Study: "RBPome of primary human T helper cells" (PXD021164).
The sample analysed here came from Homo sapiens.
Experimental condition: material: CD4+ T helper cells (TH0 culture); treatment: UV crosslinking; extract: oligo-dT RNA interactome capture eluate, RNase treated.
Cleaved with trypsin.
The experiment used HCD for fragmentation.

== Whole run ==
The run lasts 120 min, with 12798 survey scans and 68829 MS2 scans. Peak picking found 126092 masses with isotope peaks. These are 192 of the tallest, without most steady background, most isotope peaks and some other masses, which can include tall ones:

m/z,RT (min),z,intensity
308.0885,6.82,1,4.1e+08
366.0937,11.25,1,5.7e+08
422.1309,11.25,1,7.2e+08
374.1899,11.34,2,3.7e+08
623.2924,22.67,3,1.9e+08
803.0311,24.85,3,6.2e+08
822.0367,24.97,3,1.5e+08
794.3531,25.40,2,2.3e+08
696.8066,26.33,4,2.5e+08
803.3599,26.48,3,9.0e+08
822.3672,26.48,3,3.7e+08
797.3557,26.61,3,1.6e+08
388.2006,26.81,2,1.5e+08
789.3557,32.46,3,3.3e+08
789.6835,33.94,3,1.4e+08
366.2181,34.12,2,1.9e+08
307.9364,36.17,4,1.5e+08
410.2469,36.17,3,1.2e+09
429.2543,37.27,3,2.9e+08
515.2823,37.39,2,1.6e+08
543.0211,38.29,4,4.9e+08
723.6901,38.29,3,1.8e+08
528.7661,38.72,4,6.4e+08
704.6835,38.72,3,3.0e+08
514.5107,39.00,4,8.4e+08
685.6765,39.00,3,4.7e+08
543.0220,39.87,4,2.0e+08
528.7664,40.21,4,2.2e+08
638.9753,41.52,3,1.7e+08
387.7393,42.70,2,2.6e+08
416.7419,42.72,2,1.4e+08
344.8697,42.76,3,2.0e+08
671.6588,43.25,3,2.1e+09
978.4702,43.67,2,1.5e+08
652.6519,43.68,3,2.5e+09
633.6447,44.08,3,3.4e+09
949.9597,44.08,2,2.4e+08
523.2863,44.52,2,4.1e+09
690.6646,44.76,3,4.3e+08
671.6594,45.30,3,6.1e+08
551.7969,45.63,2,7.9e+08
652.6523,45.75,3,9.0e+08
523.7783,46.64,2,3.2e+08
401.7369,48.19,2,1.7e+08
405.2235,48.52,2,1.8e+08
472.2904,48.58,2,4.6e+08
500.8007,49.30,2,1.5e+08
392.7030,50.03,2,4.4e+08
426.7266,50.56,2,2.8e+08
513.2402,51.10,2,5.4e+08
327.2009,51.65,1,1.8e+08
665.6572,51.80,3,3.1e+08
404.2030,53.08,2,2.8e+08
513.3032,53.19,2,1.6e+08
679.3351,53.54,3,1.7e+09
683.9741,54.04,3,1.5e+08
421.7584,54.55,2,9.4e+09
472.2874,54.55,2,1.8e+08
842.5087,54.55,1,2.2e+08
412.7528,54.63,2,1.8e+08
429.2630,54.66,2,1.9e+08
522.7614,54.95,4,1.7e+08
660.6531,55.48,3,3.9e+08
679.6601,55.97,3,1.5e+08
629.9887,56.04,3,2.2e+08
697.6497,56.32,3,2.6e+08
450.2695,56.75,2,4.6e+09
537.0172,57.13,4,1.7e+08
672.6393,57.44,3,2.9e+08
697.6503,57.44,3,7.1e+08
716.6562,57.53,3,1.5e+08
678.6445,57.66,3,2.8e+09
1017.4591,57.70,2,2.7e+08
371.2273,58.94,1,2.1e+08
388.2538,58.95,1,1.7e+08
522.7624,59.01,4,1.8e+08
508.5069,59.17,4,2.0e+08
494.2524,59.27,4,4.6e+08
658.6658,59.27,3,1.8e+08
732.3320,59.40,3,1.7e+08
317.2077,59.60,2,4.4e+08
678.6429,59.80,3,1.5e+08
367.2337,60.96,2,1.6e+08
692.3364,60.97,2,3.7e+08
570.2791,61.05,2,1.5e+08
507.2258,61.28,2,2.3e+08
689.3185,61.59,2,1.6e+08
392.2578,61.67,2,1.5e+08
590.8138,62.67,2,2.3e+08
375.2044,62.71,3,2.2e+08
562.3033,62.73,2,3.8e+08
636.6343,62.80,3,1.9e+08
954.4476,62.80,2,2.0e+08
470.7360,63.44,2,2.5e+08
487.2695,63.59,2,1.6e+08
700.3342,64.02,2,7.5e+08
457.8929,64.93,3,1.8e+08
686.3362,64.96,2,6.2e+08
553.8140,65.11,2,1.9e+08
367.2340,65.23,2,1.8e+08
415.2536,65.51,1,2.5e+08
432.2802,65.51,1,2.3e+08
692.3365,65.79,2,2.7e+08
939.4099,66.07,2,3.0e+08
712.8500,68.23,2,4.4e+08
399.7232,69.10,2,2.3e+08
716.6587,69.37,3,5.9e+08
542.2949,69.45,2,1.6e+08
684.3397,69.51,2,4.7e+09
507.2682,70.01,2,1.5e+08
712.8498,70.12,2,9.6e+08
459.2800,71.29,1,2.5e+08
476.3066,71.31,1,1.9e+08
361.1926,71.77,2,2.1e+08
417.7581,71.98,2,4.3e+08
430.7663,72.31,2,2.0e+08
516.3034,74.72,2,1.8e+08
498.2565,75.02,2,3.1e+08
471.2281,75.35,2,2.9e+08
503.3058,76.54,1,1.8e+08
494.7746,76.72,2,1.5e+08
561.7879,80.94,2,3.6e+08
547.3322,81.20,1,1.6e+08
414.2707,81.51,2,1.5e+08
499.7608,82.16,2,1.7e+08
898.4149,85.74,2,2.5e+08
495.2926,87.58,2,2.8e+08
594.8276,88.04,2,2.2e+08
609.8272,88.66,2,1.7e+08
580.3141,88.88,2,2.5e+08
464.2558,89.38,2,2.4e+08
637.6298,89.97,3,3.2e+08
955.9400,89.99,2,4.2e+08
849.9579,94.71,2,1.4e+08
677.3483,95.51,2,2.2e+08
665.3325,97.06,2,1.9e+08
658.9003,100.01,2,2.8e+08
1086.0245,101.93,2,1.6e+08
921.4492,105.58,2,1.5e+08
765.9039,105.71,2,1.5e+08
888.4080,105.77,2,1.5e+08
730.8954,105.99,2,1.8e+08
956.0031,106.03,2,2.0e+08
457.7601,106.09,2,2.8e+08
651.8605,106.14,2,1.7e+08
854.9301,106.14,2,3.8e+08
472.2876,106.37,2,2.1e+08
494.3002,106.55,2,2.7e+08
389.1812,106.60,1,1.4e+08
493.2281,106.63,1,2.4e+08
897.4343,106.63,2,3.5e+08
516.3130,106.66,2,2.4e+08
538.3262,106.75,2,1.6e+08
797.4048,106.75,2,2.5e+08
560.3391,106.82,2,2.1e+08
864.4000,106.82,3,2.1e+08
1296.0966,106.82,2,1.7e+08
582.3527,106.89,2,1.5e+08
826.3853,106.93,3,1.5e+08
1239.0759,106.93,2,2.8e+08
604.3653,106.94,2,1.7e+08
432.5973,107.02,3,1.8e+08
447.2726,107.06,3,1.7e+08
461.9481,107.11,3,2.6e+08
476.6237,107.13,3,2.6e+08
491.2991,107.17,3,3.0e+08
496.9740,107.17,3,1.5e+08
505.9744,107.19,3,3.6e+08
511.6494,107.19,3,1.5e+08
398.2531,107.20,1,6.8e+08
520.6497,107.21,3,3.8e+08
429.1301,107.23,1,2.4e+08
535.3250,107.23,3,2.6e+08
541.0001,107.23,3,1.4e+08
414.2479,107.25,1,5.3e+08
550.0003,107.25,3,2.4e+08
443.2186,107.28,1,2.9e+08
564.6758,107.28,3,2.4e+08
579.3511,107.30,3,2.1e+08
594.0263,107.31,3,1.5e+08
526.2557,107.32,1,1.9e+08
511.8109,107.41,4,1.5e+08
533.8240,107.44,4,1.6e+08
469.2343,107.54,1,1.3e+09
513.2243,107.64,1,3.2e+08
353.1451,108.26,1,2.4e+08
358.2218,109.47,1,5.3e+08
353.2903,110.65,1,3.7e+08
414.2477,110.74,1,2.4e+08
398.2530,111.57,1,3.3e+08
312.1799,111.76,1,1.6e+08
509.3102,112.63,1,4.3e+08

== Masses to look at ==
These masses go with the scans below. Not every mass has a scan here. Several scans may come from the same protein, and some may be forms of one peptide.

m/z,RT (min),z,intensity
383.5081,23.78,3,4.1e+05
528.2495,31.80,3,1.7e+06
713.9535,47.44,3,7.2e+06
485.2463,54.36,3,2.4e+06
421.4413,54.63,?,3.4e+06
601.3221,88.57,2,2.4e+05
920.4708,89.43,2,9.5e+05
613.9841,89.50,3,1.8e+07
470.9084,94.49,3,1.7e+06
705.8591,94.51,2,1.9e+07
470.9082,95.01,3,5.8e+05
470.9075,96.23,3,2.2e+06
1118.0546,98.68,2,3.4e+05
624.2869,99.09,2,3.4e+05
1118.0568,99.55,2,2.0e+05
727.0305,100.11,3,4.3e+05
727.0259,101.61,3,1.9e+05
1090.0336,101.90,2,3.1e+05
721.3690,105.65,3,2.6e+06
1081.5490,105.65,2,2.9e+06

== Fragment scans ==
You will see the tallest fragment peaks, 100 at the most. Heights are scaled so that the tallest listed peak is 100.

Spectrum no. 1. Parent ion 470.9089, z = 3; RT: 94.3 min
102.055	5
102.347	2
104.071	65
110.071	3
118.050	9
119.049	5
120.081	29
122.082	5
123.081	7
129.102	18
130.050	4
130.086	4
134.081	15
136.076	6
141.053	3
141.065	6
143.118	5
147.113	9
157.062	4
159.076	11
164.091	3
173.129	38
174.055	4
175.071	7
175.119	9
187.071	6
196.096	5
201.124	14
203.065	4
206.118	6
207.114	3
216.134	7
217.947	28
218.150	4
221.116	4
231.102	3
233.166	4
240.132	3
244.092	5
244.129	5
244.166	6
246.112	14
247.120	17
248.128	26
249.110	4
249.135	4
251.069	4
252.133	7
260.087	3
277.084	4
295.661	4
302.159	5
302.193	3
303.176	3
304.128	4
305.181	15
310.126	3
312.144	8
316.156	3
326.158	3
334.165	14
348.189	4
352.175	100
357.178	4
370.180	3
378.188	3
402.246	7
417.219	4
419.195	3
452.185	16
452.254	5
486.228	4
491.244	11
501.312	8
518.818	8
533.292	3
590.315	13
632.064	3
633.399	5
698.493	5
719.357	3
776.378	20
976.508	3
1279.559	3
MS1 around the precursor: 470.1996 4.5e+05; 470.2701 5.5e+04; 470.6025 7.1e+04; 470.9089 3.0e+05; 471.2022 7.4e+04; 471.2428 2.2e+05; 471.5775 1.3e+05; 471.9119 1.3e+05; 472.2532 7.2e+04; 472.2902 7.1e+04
Rank 1: SLFSSIGEVE(+57.02)SAK (0.90)
Protein: ELAV-like protein 1 (ELAVL1, Q15717)
What each peak is: y1 147.113; y2 218.150; y3 305.181; y4 491.244; y5 590.315; y5^2 295.661; y6 719.357; y7 776.378; y9 976.508; b2 201.124; b3 348.189; y1-18 129.102; y1-17 130.086; b4-18 417.219; a2 173.129; immonium E 102.055; immonium F 120.081

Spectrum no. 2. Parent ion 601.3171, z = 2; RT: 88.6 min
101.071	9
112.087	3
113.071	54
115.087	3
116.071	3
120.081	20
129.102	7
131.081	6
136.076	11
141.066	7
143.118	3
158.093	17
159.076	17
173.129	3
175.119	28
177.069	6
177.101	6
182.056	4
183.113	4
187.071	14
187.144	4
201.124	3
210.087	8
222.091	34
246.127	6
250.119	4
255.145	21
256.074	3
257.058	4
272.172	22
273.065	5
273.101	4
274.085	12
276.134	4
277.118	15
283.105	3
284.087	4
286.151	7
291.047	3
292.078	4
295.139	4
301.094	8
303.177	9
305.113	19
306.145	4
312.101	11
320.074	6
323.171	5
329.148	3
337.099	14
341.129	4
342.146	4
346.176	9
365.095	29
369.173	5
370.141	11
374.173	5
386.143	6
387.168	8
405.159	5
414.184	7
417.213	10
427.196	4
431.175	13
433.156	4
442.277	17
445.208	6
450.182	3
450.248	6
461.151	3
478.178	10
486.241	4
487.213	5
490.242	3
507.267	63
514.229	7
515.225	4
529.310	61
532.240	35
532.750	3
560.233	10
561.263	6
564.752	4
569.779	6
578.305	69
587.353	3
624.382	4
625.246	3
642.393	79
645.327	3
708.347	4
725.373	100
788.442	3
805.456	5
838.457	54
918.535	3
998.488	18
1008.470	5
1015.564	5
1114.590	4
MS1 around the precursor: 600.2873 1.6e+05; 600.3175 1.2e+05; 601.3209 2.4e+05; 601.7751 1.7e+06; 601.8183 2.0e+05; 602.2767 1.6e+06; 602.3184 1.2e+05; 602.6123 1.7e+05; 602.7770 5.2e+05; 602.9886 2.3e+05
Rank 1: DAN(-17.03)LYISGLPR (0.90)
Protein: ELAV-like protein 1 (ELAVL1, Q15717)
What each peak is: y1 175.119; y2 272.172; y4 442.277; y5 529.310; y6 642.393; y7 805.456; y8 918.535; y9 1015.564; b2 187.071; b3 284.087; b5 560.233; y1-17 158.093; y2-17 255.145; y6-18 624.382; a2 159.076; a5 532.240; internal-N(-17.03)LY 374.173; internal-AN(-17.03)LY 445.208; immonium R-17 112.087; immonium Y 136.076

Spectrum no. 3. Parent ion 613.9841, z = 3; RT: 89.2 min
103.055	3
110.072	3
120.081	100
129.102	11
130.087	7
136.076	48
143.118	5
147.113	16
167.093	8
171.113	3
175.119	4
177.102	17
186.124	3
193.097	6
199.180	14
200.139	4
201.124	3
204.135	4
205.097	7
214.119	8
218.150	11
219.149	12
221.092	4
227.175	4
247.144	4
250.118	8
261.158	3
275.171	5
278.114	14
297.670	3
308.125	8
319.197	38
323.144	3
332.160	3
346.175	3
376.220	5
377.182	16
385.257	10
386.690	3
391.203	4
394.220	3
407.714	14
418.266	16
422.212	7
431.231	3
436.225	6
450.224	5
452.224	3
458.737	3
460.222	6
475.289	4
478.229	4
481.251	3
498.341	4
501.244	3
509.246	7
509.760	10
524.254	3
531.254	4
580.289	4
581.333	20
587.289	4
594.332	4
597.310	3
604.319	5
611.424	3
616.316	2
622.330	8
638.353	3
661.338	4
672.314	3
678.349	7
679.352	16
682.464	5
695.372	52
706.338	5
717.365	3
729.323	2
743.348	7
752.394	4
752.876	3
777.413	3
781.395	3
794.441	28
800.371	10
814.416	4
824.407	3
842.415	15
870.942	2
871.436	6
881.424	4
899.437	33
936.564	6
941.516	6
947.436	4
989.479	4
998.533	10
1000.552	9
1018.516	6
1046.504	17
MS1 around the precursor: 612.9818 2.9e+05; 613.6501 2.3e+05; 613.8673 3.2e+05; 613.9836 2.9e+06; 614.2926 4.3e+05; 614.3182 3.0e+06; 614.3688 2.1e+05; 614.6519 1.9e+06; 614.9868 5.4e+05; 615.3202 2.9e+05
Rank 1: VAGH(+57.02)SLGYGFVNYVTAK (0.65) or (+57.02)-VAGHSLGYGFVNYVTAK (0.05)
These differ only in where the modification sits.
Protein: ELAV-like protein 1 (ELAVL1, Q15717), if the peptide is right
What each peak is for the first candidate: y1 147.113; y2 218.150; y3 319.197; y4 418.266; y5 581.333; y6 695.372; y7 794.441; y8 941.516; y9 998.533; y16^2 870.942; b2 171.113; b4 422.212; b5 509.246; b6 622.330; b7 679.352; b8 842.415; b9 899.437; b9^2 450.224; b10 1046.504; y1-18 129.102; y1-17 130.087; y2-17 201.124; y6-17 678.349; y7-17 777.413; b6-18 604.319; b7-18 661.338; b8-18 824.407; b9-18 881.424; a2 143.118; a3 200.139; a4 394.220; a5 481.251; a6 594.332; a8 814.416; a10 1018.516; internal-GF-28 177.102; internal-VN-28 186.124; internal-GY-28 193.097; internal-GF 205.097; internal-VN 214.119; internal-FV-28 219.149; internal-GY 221.092; internal-FV 247.144; internal-NY-28 250.118; internal-NY 278.114; internal-AGH(+57.02) 323.144; internal-VNY 377.182; internal-GH(+57.02)SL 452.224; internal-NYVT 478.229; internal-FVNY 524.254; immonium H 110.072; immonium F 120.081; immonium Y 136.076

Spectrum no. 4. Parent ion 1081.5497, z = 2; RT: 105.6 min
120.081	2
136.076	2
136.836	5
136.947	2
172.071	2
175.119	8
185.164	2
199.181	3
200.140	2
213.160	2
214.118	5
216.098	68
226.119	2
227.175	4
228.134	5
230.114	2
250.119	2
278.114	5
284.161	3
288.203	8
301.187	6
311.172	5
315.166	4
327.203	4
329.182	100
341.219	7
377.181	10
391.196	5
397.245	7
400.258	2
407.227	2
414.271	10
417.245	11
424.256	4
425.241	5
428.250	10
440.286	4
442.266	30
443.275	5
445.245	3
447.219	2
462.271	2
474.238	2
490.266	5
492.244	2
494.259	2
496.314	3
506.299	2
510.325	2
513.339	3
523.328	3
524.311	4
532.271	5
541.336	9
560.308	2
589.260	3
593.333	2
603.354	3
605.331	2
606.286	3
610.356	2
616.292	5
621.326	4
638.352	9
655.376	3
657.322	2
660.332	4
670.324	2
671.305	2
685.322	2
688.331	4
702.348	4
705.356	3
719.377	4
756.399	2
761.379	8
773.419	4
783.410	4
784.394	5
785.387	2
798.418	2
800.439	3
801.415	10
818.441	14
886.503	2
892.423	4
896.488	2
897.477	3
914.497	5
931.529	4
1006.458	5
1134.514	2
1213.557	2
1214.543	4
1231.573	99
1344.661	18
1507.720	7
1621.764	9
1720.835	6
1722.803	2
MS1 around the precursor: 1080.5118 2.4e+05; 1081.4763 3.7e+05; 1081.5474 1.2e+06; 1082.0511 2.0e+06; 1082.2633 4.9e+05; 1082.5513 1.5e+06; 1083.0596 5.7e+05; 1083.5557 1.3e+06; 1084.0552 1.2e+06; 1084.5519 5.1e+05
Rank 1: TNLIVNYLPQNMTQDELR (0.99)
Protein: ELAV-like protein 1 (ELAVL1, Q15717)
What each peak is: y1 175.119; y2 288.203; y3 417.245; y4 532.271; y5 660.332; y6 761.379; y7 892.423; y8 1006.458; y9 1134.514; y10 1231.573; y10^2 616.292; y11 1344.661; y12 1507.720; y13 1621.764; y14 1720.835; b2 216.098; b3 329.182; b4 442.266; b5 541.336; b6 655.376; b7 818.441; b8 931.529; y10-18 1213.557; y10-17 1214.543; b3-18 311.172; b4-18 424.256; b4-17 425.241; b5-18 523.328; b5-17 524.311; b6-17 638.352; b7-17 801.415; b8-17 914.497; a3 301.187; a4 414.271; a5 513.339; internal-IV-28 185.164; internal-LI-28 199.181; internal-NL-28 200.140; internal-IV 213.160; internal-VN 214.118; internal-PQ 226.119; internal-LI 227.175; internal-NL 228.134; internal-TQ 230.114; internal-NY-28 250.119; internal-NY 278.114; internal-IVN 327.203; internal-NLI 341.219; internal-VNY 377.181; internal-NYL 391.196; internal-NLIV 440.286; internal-IVNY 490.266; immonium Y 136.076

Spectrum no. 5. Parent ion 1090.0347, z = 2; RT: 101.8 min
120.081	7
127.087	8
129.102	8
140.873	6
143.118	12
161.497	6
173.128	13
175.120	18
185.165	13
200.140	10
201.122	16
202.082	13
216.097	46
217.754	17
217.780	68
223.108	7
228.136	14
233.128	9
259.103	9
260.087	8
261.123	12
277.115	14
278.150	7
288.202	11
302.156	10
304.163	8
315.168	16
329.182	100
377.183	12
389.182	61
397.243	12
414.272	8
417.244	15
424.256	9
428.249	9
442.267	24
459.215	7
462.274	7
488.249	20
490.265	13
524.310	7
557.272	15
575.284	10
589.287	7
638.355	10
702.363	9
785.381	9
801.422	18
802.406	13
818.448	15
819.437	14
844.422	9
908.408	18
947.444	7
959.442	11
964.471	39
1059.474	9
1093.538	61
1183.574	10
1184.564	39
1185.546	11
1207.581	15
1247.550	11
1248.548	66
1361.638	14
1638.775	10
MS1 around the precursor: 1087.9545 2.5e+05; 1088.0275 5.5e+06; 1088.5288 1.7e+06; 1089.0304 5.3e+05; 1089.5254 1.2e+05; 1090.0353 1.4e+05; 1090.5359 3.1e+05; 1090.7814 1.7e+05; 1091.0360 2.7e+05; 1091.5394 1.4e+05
Against scan 4, the neutral mass is about 16.97 Da heavier. Recurring here: scan 4's b2, b3, b4, b7, y1, y2 and y3. Moved by the same mass: scan 4's y10 to 1248.548, y11 to 1361.638.
Rank 1: TNLIVNYLPQN(+0.98)M(+15.99)TQDELR (0.80) or TNLIVNYLPQ(+0.98)NM(+15.99)TQDELR (0.15)
These differ only in where the modification sits.
Protein: ELAV-like protein 1 (ELAVL1, Q15717)
What each peak is for the first candidate: y1 175.120; y2 288.202; y3 417.244; y7 908.408; y10 1248.548; y11 1361.638; y13 1638.775; b2 216.097; b3 329.182; b4 442.267; b7 818.448; y7-64 844.422; y8-64 959.442; b4-18 424.256; b5-17 524.310; b6-17 638.355; b7-17 801.422; a4 414.272; internal-VNY 377.183; internal-NYLP 488.249; internal-IVNY 490.265

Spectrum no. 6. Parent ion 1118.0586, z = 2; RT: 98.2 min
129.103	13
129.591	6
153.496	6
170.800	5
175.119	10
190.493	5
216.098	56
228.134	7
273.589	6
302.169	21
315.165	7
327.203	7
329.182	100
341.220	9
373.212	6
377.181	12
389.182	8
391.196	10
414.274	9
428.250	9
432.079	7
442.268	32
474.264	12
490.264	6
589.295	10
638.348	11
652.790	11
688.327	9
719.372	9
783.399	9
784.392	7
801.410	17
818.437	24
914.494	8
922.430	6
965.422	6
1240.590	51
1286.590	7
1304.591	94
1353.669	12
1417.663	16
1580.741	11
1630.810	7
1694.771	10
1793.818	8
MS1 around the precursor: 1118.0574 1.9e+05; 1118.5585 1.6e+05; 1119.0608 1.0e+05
Against scan 4, the neutral mass is about 73.02 Da heavier. Recurring here: that scan's b2, b3, b4, b7 and y1. Moved by the same mass, divided by the ion's charge: that scan's y7 to 965.422, y10 to 1304.591, y10^2 to 652.790, y11 to 1417.663, y12 to 1580.741.
Rank 1: TNLIVNYLPQNM(+15.99)TQDE(+57.02)LR (0.70)
Protein: ELAV-like protein 1 (ELAVL1, Q15717), if the peptide is right
What each peak is: y1 175.119; y3 474.264; y4 589.295; y7 965.422; y10 1304.591; y10^2 652.790; y11 1417.663; y12 1580.741; y13 1694.771; y14 1793.818; b2 216.098; b3 329.182; b4 442.268; b7 818.437; y10-64 1240.590; y10-18 1286.590; y11-64 1353.669; b6-17 638.348; b7-17 801.410; b8-17 914.494; internal-NL 228.134; internal-IVN 327.203; internal-NLI 341.220; internal-VNY 377.181; internal-NYL 391.196; internal-IVNY 490.264

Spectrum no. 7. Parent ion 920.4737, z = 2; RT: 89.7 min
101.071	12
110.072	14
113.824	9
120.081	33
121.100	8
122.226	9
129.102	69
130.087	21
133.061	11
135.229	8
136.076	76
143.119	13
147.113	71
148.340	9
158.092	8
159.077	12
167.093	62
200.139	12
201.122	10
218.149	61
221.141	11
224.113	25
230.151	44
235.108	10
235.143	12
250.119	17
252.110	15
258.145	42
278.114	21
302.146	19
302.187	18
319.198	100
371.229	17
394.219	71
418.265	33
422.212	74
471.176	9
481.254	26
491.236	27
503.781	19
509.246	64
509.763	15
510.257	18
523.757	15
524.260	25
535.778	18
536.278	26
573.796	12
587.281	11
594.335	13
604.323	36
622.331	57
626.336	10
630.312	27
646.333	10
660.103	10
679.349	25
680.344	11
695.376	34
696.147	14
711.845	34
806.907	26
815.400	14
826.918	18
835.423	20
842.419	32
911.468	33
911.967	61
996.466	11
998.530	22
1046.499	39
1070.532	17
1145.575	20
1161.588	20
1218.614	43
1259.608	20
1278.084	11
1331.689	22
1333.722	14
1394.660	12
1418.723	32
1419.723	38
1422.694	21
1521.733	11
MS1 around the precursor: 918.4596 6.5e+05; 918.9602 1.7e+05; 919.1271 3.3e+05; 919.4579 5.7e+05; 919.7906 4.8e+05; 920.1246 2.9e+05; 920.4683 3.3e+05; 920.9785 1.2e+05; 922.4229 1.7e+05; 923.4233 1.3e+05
Rank 1: VAGH(+57.02)SLGYGFVNYVTAK (0.70)
Protein: ELAV-like protein 1 (ELAVL1, Q15717), if the peptide is right
What each peak is: y1 147.113; y2 218.149; y3 319.198; y4 418.265; y6 695.376; y9 998.530; y10 1161.588; y11 1218.614; y12 1331.689; y13 1418.723; y14^2 806.907; y15^2 835.423; b4 422.212; b5 509.246; b6 622.331; b7 679.349; b8 842.419; b10 1046.499; b10^2 523.757; b11 1145.575; b12 1259.608; b12^2 630.312; b13 1422.694; b13^2 711.845; b14 1521.733; y1-18 129.102; y1-17 130.087; y2-17 201.122; y15-17^2 826.918; b5-18 491.236; b6-18 604.323; a2 143.119; a3 200.139; a4 394.219; a5 481.254; a6 594.335; p-18^2 911.468; p-17^2 911.967; internal-GH(+57.02)-28 224.113; internal-NY-28 250.119; internal-GH(+57.02) 252.110; internal-SLG 258.145; internal-NY 278.114; immonium H 110.072; immonium F 120.081; immonium Y 136.076; y13 isotope 1419.723

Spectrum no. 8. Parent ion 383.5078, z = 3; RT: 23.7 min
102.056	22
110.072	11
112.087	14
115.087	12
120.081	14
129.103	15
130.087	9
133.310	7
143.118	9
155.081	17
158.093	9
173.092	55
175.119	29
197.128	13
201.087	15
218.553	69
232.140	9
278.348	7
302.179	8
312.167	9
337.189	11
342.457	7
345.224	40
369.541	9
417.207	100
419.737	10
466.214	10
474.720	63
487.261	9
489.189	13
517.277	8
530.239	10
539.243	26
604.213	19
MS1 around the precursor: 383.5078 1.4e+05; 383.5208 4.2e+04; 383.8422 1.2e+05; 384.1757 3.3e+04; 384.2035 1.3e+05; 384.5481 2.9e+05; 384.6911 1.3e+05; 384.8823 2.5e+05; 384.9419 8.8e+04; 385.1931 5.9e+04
Rank 1: AEDC(+57.02)RGDIGR (0.99)
Protein: ELAV-like protein 1 (ELAVL1, Q15717)
What each peak is: y1 175.119; y2 232.140; y3 345.224; y5 517.277; y6^2 337.189; y7^2 417.207; y8^2 474.720; y9^2 539.243; b2 201.087; y1-17 158.093; y9-18^2 530.239; a2 173.092; internal-DC(+57.02)RG 489.189; immonium E 102.056; immonium R-17 112.087

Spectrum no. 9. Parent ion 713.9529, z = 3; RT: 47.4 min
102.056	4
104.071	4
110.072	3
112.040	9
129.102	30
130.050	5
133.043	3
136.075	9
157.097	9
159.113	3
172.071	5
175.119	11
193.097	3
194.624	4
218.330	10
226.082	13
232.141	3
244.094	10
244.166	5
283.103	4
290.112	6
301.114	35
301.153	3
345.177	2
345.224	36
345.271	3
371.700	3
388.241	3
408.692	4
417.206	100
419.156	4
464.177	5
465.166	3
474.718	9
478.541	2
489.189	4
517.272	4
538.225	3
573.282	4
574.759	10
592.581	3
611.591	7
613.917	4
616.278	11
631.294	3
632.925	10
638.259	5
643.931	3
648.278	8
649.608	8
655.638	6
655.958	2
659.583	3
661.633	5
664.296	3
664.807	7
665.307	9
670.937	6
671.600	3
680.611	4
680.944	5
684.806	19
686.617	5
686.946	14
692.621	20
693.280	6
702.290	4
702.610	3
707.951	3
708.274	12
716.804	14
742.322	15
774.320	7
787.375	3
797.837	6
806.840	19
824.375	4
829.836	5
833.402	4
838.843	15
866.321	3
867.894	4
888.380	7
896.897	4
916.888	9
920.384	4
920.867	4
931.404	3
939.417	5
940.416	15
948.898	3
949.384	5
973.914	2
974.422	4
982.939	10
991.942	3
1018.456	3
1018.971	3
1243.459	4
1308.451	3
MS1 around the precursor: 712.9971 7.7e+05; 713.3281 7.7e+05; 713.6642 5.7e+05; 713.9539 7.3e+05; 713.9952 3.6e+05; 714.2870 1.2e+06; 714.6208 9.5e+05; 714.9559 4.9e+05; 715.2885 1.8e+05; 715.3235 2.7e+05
Relative to scan 8, this peptide measures about 991.34 Da heavier. The peaks in common include that scan's y1, y2, y3, y5, y7^2 and y8^2.
Rank 1: (+42.01)-SNGYEDHM(+15.99)AEDC(+57.02)RGDIGR (0.99)
Protein: ELAV-like protein 1 (ELAVL1, Q15717)
What each peak is: y1 175.119; y2 232.141; y3 345.224; y5 517.272; y7 833.402; y7^2 417.206; y8^2 474.718; y10^2 574.759; y11^2 648.278; y12^2 716.804; y13^2 774.320; y14^2 838.843; y15^3 613.917; y16^3 632.925; y17^3 670.937; b1 130.050; b2 244.094; b3 301.114; b4 464.177; y7-17^2 408.692; y8-17 931.404; y11-64^2 616.278; y12-64^2 684.806; y13-64^2 742.322; y14-64^2 806.840; y14-18^2 829.836; b2-18 226.082; b3-18 283.103; a1 102.056; p-64^3 692.621; p-18^3 707.951; p-17^3 708.274; internal-NG 172.071; internal-DC(+57.02)RG 489.189; immonium H 110.072; immonium C(cam) 133.043; immonium Y 136.075

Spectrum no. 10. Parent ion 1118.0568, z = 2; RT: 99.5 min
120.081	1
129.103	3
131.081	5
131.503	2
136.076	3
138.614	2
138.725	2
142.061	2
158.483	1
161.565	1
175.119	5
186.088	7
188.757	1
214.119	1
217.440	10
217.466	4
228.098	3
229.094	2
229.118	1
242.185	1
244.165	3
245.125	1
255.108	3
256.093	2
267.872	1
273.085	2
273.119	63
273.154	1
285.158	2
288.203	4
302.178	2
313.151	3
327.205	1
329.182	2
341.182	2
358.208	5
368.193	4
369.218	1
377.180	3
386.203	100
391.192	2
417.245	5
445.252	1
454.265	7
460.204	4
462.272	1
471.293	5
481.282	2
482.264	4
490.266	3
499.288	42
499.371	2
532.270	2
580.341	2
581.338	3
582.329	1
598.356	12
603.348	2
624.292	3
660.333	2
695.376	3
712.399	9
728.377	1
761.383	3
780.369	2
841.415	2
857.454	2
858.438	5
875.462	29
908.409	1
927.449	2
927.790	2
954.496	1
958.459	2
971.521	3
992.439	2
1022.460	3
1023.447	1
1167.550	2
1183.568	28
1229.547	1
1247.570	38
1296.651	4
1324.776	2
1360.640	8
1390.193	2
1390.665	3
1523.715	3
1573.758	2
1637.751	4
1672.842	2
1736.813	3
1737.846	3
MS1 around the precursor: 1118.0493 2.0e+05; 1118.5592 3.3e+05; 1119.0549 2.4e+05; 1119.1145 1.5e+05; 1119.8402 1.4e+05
Compared with scan 4, the neutral mass is about 73.01 Da heavier. Shared peaks include scan 4's y1, y2, y3, y4, y5 and y6.
Rank 1: (+57.02)-TNLIVNYLPQNM(+15.99)TQDELR (0.60)
Protein: ELAV-like protein 1 (ELAVL1, Q15717), if the peptide is right
What each peak is: y1 175.119; y2 288.203; y3 417.245; y4 532.270; y5 660.333; y6 761.383; y7 908.409; y8 1022.460; y10 1247.570; y10^2 624.292; y11 1360.640; y12 1523.715; y13 1637.751; y14 1736.813; b2 273.119; b3 386.203; b4 499.288; b5 598.356; b6 712.399; b7 875.462; y8-64 958.459; y10-64 1183.568; y10-18 1229.547; y11-64 1296.651; y13-64 1573.758; b2-18 255.108; b2-17 256.093; b3-18 368.193; b4-18 481.282; b4-17 482.264; b5-18 580.341; b5-17 581.338; b6-17 695.376; b7-18 857.454; b7-17 858.438; b8-17 971.521; a1 131.081; a2 245.125; a3 358.208; a4 471.293; internal-VN 214.119; internal-IVN 327.205; internal-VNY 377.180; internal-IVNY 490.266; immonium Y 136.076

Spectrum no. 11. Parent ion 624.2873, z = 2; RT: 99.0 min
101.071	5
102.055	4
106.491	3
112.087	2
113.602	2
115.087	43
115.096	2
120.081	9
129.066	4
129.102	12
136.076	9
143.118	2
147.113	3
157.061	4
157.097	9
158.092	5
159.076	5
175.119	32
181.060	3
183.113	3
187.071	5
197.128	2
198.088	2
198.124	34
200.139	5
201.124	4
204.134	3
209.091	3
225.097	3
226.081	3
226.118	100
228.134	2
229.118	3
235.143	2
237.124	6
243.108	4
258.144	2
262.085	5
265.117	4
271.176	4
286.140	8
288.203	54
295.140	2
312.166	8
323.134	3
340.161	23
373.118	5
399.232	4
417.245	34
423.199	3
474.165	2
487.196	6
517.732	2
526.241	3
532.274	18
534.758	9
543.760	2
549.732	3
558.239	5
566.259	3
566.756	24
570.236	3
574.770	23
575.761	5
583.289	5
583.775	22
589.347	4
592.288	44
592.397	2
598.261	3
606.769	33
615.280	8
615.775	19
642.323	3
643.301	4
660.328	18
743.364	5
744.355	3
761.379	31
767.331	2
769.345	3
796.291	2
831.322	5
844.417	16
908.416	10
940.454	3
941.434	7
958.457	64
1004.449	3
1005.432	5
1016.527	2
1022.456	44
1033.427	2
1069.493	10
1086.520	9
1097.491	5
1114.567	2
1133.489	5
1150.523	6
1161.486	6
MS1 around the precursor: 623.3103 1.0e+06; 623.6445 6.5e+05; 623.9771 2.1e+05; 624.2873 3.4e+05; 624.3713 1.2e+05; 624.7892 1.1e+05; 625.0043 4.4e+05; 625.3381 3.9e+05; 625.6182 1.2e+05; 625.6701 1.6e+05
Compared with scan 4, this peptide measures about 914.52 Da lighter. Recurring here: scan 4's y1, y2, y3, y4, y5 and y6.
Rank 1: PQNM(+15.99)TQDELR (0.99)
Protein: ELAV-like protein 1 (ELAVL1, Q15717)
What each peak is: y1 175.119; y2 288.203; y3 417.245; y4 532.274; y5 660.328; y6 761.379; y7 908.416; y8 1022.456; y9 1150.523; y9^2 575.761; b2 226.118; b3 340.161; b4 487.196; b7 831.322; y1-17 158.092; y2-17 271.176; y3-18 399.232; y5-18 642.323; y5-17 643.301; y6-18 743.364; y6-17 744.355; y7-64 844.417; y8-64 958.457; y8-18 1004.449; y8-17 1005.432; y9-64 1086.520; y9-17 1133.489; y9-64^2 543.760; y9-18^2 566.756; b2-17 209.091; b3-17 323.134; b4-64 423.199; b5-18 570.236; b7-64 767.331; a2 198.124; a3 312.166; p-64^2 592.288; p-18^2 615.280; p-17^2 615.775; internal-QN 243.108; internal-NM(+15.99) 262.085; immonium Q 101.071; immonium E 102.055; immonium R-17 112.087

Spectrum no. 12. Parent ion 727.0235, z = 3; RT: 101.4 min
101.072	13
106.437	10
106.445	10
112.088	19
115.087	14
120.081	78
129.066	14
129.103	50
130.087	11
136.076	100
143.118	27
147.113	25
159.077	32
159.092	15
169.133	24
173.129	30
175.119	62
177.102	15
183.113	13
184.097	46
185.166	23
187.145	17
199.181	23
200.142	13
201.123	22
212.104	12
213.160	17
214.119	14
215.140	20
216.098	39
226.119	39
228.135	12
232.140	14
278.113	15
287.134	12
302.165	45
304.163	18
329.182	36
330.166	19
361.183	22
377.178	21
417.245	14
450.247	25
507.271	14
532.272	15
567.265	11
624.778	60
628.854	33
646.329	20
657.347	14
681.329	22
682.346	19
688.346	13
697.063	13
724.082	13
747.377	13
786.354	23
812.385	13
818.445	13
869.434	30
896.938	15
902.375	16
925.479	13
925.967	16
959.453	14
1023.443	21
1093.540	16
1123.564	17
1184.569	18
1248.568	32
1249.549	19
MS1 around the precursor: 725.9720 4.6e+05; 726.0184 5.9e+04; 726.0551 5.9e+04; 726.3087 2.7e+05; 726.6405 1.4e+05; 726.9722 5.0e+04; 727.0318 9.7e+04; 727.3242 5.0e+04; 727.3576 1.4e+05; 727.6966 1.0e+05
Rank 1: TNLIVNYLPQN(+0.98)M(+15.99)TQDELR (0.45) or TNLIVNYLPQNM(+15.99)TQ(+0.98)DELR (0.10)
These differ only in where the modification sits.
Protein: ELAV-like protein 1 (ELAVL1, Q15717), if the peptide is right
What each peak is for the first candidate: y1 175.119; y3 417.245; y4 532.272; y8 1023.443; y10 1248.568; y10^2 624.778; y11^2 681.329; y15^2 925.967; b2 216.098; b3 329.182; b7 818.445; immonium Q 101.072; immonium R-17 112.088; immonium Y 136.076

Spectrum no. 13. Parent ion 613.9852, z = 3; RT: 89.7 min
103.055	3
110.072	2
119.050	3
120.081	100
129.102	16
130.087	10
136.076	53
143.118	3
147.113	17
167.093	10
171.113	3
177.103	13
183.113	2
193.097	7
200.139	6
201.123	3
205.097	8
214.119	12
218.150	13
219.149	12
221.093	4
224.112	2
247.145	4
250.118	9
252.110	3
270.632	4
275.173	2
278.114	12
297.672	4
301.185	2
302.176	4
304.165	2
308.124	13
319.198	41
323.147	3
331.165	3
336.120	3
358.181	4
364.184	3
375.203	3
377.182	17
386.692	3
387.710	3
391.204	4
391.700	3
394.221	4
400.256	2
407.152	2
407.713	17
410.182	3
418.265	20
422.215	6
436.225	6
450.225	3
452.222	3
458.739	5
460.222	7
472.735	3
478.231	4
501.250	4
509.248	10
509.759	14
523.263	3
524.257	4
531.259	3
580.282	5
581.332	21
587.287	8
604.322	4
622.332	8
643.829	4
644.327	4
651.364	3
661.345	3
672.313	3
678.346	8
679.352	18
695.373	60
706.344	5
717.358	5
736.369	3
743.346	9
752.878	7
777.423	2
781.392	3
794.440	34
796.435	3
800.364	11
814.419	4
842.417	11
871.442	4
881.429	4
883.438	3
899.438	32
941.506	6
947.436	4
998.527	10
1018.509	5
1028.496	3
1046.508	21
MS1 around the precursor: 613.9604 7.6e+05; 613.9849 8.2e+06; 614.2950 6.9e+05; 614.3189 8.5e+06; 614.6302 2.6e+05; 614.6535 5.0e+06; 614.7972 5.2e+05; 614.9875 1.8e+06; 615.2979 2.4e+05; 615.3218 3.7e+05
Rank 1: VAGH(+57.02)SLGYGFVNYVTAK (0.55) or (+57.02)-VAGHSLGYGFVNYVTAK (0.15)
These differ only in where the modification sits.
Protein: ELAV-like protein 1 (ELAVL1, Q15717), if the peptide is right
What each peak is for the first candidate: y1 147.113; y2 218.150; y3 319.198; y4 418.265; y5 581.332; y6 695.373; y7 794.440; y8 941.506; y9 998.527; b2 171.113; b4 422.215; b5 509.248; b6 622.332; b7 679.352; b8 842.417; b9 899.438; b9^2 450.225; b10 1046.508; y1-18 129.102; y1-17 130.087; y2-17 201.123; y3-18 301.185; y4-18 400.256; y6-17 678.346; y7-17 777.423; b6-18 604.322; b7-18 661.345; b9-18 881.429; b10-18 1028.496; a2 143.118; a3 200.139; a4 394.221; a8 814.419; a9 871.442; a10 1018.509; internal-GF-28 177.103; internal-GY-28 193.097; internal-GF 205.097; internal-VN 214.119; internal-FV-28 219.149; internal-GY 221.093; internal-GH(+57.02)-28 224.112; internal-FV 247.145; internal-NY-28 250.118; internal-GH(+57.02) 252.110; internal-NY 278.114; internal-GFV 304.165; internal-AGH(+57.02) 323.147; internal-YVT 364.184; internal-VNY 377.182; internal-AGH(+57.02)S 410.182; internal-GH(+57.02)SL 452.222; internal-NYVT 478.231; immonium H 110.072; immonium F 120.081; immonium Y 136.076

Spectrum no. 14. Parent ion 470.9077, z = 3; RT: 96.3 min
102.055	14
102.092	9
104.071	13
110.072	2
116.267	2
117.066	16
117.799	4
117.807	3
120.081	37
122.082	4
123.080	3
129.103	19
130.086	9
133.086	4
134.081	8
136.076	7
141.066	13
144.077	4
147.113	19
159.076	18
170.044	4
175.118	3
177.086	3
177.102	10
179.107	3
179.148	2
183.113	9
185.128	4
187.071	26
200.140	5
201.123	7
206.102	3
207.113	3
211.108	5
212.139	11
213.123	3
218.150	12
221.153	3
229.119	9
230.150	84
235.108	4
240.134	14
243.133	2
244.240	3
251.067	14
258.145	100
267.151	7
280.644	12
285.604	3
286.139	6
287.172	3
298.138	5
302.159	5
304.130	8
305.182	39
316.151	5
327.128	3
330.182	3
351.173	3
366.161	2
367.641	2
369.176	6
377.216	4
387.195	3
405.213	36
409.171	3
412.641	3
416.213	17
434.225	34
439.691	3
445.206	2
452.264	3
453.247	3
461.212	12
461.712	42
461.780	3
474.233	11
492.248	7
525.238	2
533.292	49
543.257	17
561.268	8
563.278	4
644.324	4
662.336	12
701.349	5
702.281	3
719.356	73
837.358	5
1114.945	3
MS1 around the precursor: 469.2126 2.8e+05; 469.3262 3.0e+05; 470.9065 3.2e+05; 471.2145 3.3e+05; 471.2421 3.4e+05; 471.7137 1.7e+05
The same precursor as scan 1, but 2 min later. A modification may sit on another residue here, which would move the fragments between the two sites. Shared peaks include that scan's y1, y2 and y3.
Rank 1: (+57.02)-SLFSSIGEVESAK (0.75)
Protein: ELAV-like protein 1 (ELAVL1, Q15717), if the peptide is right
What each peak is: y1 147.113; y2 218.150; y3 305.182; y4 434.225; y5 533.292; y5^2 267.151; y6 662.336; y7 719.356; b2 258.145; b3 405.213; b4 492.248; y1-18 129.103; y1-17 130.086; y2-18 200.140; y2-17 201.123; y3-18 287.172; y4-18 416.213; y6-18 644.324; y7-18 701.349; y7-18^2 351.173; b2-18 240.134; b4-18 474.233; b5-18 561.268; a1 117.066; a2 230.150; a3 377.216; internal-SA-18 141.066; internal-SA 159.076; internal-GE 187.071; internal-FS-28 207.113; internal-EV-18 211.108; internal-EV 229.119; internal-FS 235.108; internal-GEV 286.139; internal-VES-18 298.138; internal-VES 316.151; immonium E 102.055; immonium F 120.081

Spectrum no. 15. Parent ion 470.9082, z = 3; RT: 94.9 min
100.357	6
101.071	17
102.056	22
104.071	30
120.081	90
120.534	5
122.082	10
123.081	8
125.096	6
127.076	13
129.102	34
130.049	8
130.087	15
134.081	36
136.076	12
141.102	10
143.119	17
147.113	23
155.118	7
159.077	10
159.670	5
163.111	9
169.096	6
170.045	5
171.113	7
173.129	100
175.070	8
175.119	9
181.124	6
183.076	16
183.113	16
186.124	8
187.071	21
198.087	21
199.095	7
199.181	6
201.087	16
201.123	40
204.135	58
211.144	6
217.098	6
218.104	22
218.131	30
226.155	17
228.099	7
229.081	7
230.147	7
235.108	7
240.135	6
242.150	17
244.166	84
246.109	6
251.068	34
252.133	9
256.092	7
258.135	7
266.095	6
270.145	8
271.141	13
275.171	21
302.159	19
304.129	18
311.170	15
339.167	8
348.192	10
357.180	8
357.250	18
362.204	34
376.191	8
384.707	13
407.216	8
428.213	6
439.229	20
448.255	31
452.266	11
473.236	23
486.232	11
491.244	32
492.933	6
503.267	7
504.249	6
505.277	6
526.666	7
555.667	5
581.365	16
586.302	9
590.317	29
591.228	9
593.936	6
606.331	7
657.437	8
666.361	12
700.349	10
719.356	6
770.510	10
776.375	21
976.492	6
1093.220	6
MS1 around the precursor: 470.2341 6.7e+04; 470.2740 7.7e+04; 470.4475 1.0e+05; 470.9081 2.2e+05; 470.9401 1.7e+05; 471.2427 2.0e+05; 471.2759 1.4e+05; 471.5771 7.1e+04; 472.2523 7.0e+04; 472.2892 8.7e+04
Same neutral mass and time as scan 1, whose b2, b3, y4, y5, y6, y7 and y9 recur. So it is probably the same peptide, although on its own this scan gives no match.
Rank 1: unassigned

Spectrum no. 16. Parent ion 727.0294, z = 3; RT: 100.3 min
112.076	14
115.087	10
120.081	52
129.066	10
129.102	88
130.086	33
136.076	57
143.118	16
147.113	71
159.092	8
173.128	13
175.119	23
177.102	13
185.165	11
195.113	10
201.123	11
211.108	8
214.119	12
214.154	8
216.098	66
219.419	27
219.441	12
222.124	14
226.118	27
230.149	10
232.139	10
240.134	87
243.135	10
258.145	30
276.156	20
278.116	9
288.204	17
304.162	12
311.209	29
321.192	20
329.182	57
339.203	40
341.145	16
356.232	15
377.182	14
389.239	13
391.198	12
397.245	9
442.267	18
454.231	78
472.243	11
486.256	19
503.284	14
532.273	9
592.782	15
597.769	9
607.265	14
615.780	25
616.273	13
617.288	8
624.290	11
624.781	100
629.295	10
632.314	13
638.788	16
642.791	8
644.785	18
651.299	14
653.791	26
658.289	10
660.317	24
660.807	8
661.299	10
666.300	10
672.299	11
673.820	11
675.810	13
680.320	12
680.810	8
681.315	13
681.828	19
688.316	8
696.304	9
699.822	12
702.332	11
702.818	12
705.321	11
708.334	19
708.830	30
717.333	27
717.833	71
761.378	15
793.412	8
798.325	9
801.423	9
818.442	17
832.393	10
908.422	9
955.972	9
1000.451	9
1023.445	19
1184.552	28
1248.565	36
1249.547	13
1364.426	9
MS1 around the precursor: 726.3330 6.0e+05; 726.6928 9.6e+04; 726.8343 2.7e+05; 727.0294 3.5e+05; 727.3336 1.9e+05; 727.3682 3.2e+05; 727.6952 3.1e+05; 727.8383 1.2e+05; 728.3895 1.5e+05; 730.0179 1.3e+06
Relative to scan 4, this peptide measures about 16.98 Da heavier. Shared peaks include scan 4's b2, b3, b4, b7, y1, y2, y4 and y6. Shifted by that mass, divided by the ion's charge: scan 4's y8 to 1023.445, y10 to 1248.565, y10^2 to 624.781.
Rank 1: TNLIVNYLPQN(+0.98)M(+15.99)TQDELR (0.95)
Protein: ELAV-like protein 1 (ELAVL1, Q15717)
What each peak is: y1 175.119; y2 288.204; y4 532.273; y6 761.378; y7 908.422; y8 1023.445; y10 1248.565; y10^2 624.781; b2 216.098; b3 329.182; b4 442.267; b7 818.442; y10-64 1184.552; y10-64^2 592.782; y10-18^2 615.780; y10-17^2 616.273; b7-17 801.423; internal-LPQ 339.203; internal-PQN(+0.98) 341.145; internal-VNY 377.182; internal-NYL 391.198; internal-LPQN(+0.98) 454.231; immonium Y 136.076

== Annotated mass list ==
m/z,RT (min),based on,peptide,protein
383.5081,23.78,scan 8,AEDC(+57.02)RGDIGR,ELAVL1
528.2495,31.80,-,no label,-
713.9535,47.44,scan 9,(+42.01)-SNGYEDHM(+15.99)AEDC(+57.02)RGDIGR,ELAVL1
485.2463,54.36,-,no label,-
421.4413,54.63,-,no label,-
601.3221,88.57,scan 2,DAN(-17.03)LYISGLPR,ELAVL1
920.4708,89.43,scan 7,VAGH(+57.02)SLGYGFVNYVTAK (uncertain),"ELAVL1, if the peptide is right"
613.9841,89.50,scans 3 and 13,VAGH(+57.02)SLGYGFVNYVTAK (uncertain),"ELAVL1, if the peptide is right"
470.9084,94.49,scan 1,SLFSSIGEVE(+57.02)SAK,ELAVL1
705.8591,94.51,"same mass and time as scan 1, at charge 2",SLFSSIGEVE(+57.02)SAK,ELAVL1
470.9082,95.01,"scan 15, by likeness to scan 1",SLFSSIGEVE(+57.02)SAK,ELAVL1
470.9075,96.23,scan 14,(+57.02)-SLFSSIGEVESAK (uncertain),"ELAVL1, if the peptide is right"
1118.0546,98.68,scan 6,TNLIVNYLPQNM(+15.99)TQDE(+57.02)LR (uncertain),"ELAVL1, if the peptide is right"
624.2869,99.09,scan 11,PQNM(+15.99)TQDELR,ELAVL1
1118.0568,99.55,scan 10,(+57.02)-TNLIVNYLPQNM(+15.99)TQDELR (uncertain),"ELAVL1, if the peptide is right"
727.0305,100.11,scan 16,TNLIVNYLPQN(+0.98)M(+15.99)TQDELR,ELAVL1
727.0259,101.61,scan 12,TNLIVNYLPQN(+0.98)M(+15.99)TQDELR (only a guess),"ELAVL1, if the peptide is right"
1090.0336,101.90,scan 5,TNLIVNYLPQN(+0.98)M(+15.99)TQDELR (site uncertain),ELAVL1
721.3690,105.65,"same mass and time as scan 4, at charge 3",TNLIVNYLPQNMTQDELR,ELAVL1
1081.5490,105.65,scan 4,TNLIVNYLPQNMTQDELR,ELAVL1

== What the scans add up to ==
- Scans 1, 2, 4, 5, 8, 9, 11 and 16: 6 peptides of ELAV-like protein 1 (ELAVL1, Q15717). These scans cover residues 2-50 and 105-115 of its 326 residues. Scans 3, 6, 7, 10, 12, 13 and 14 may belong here too.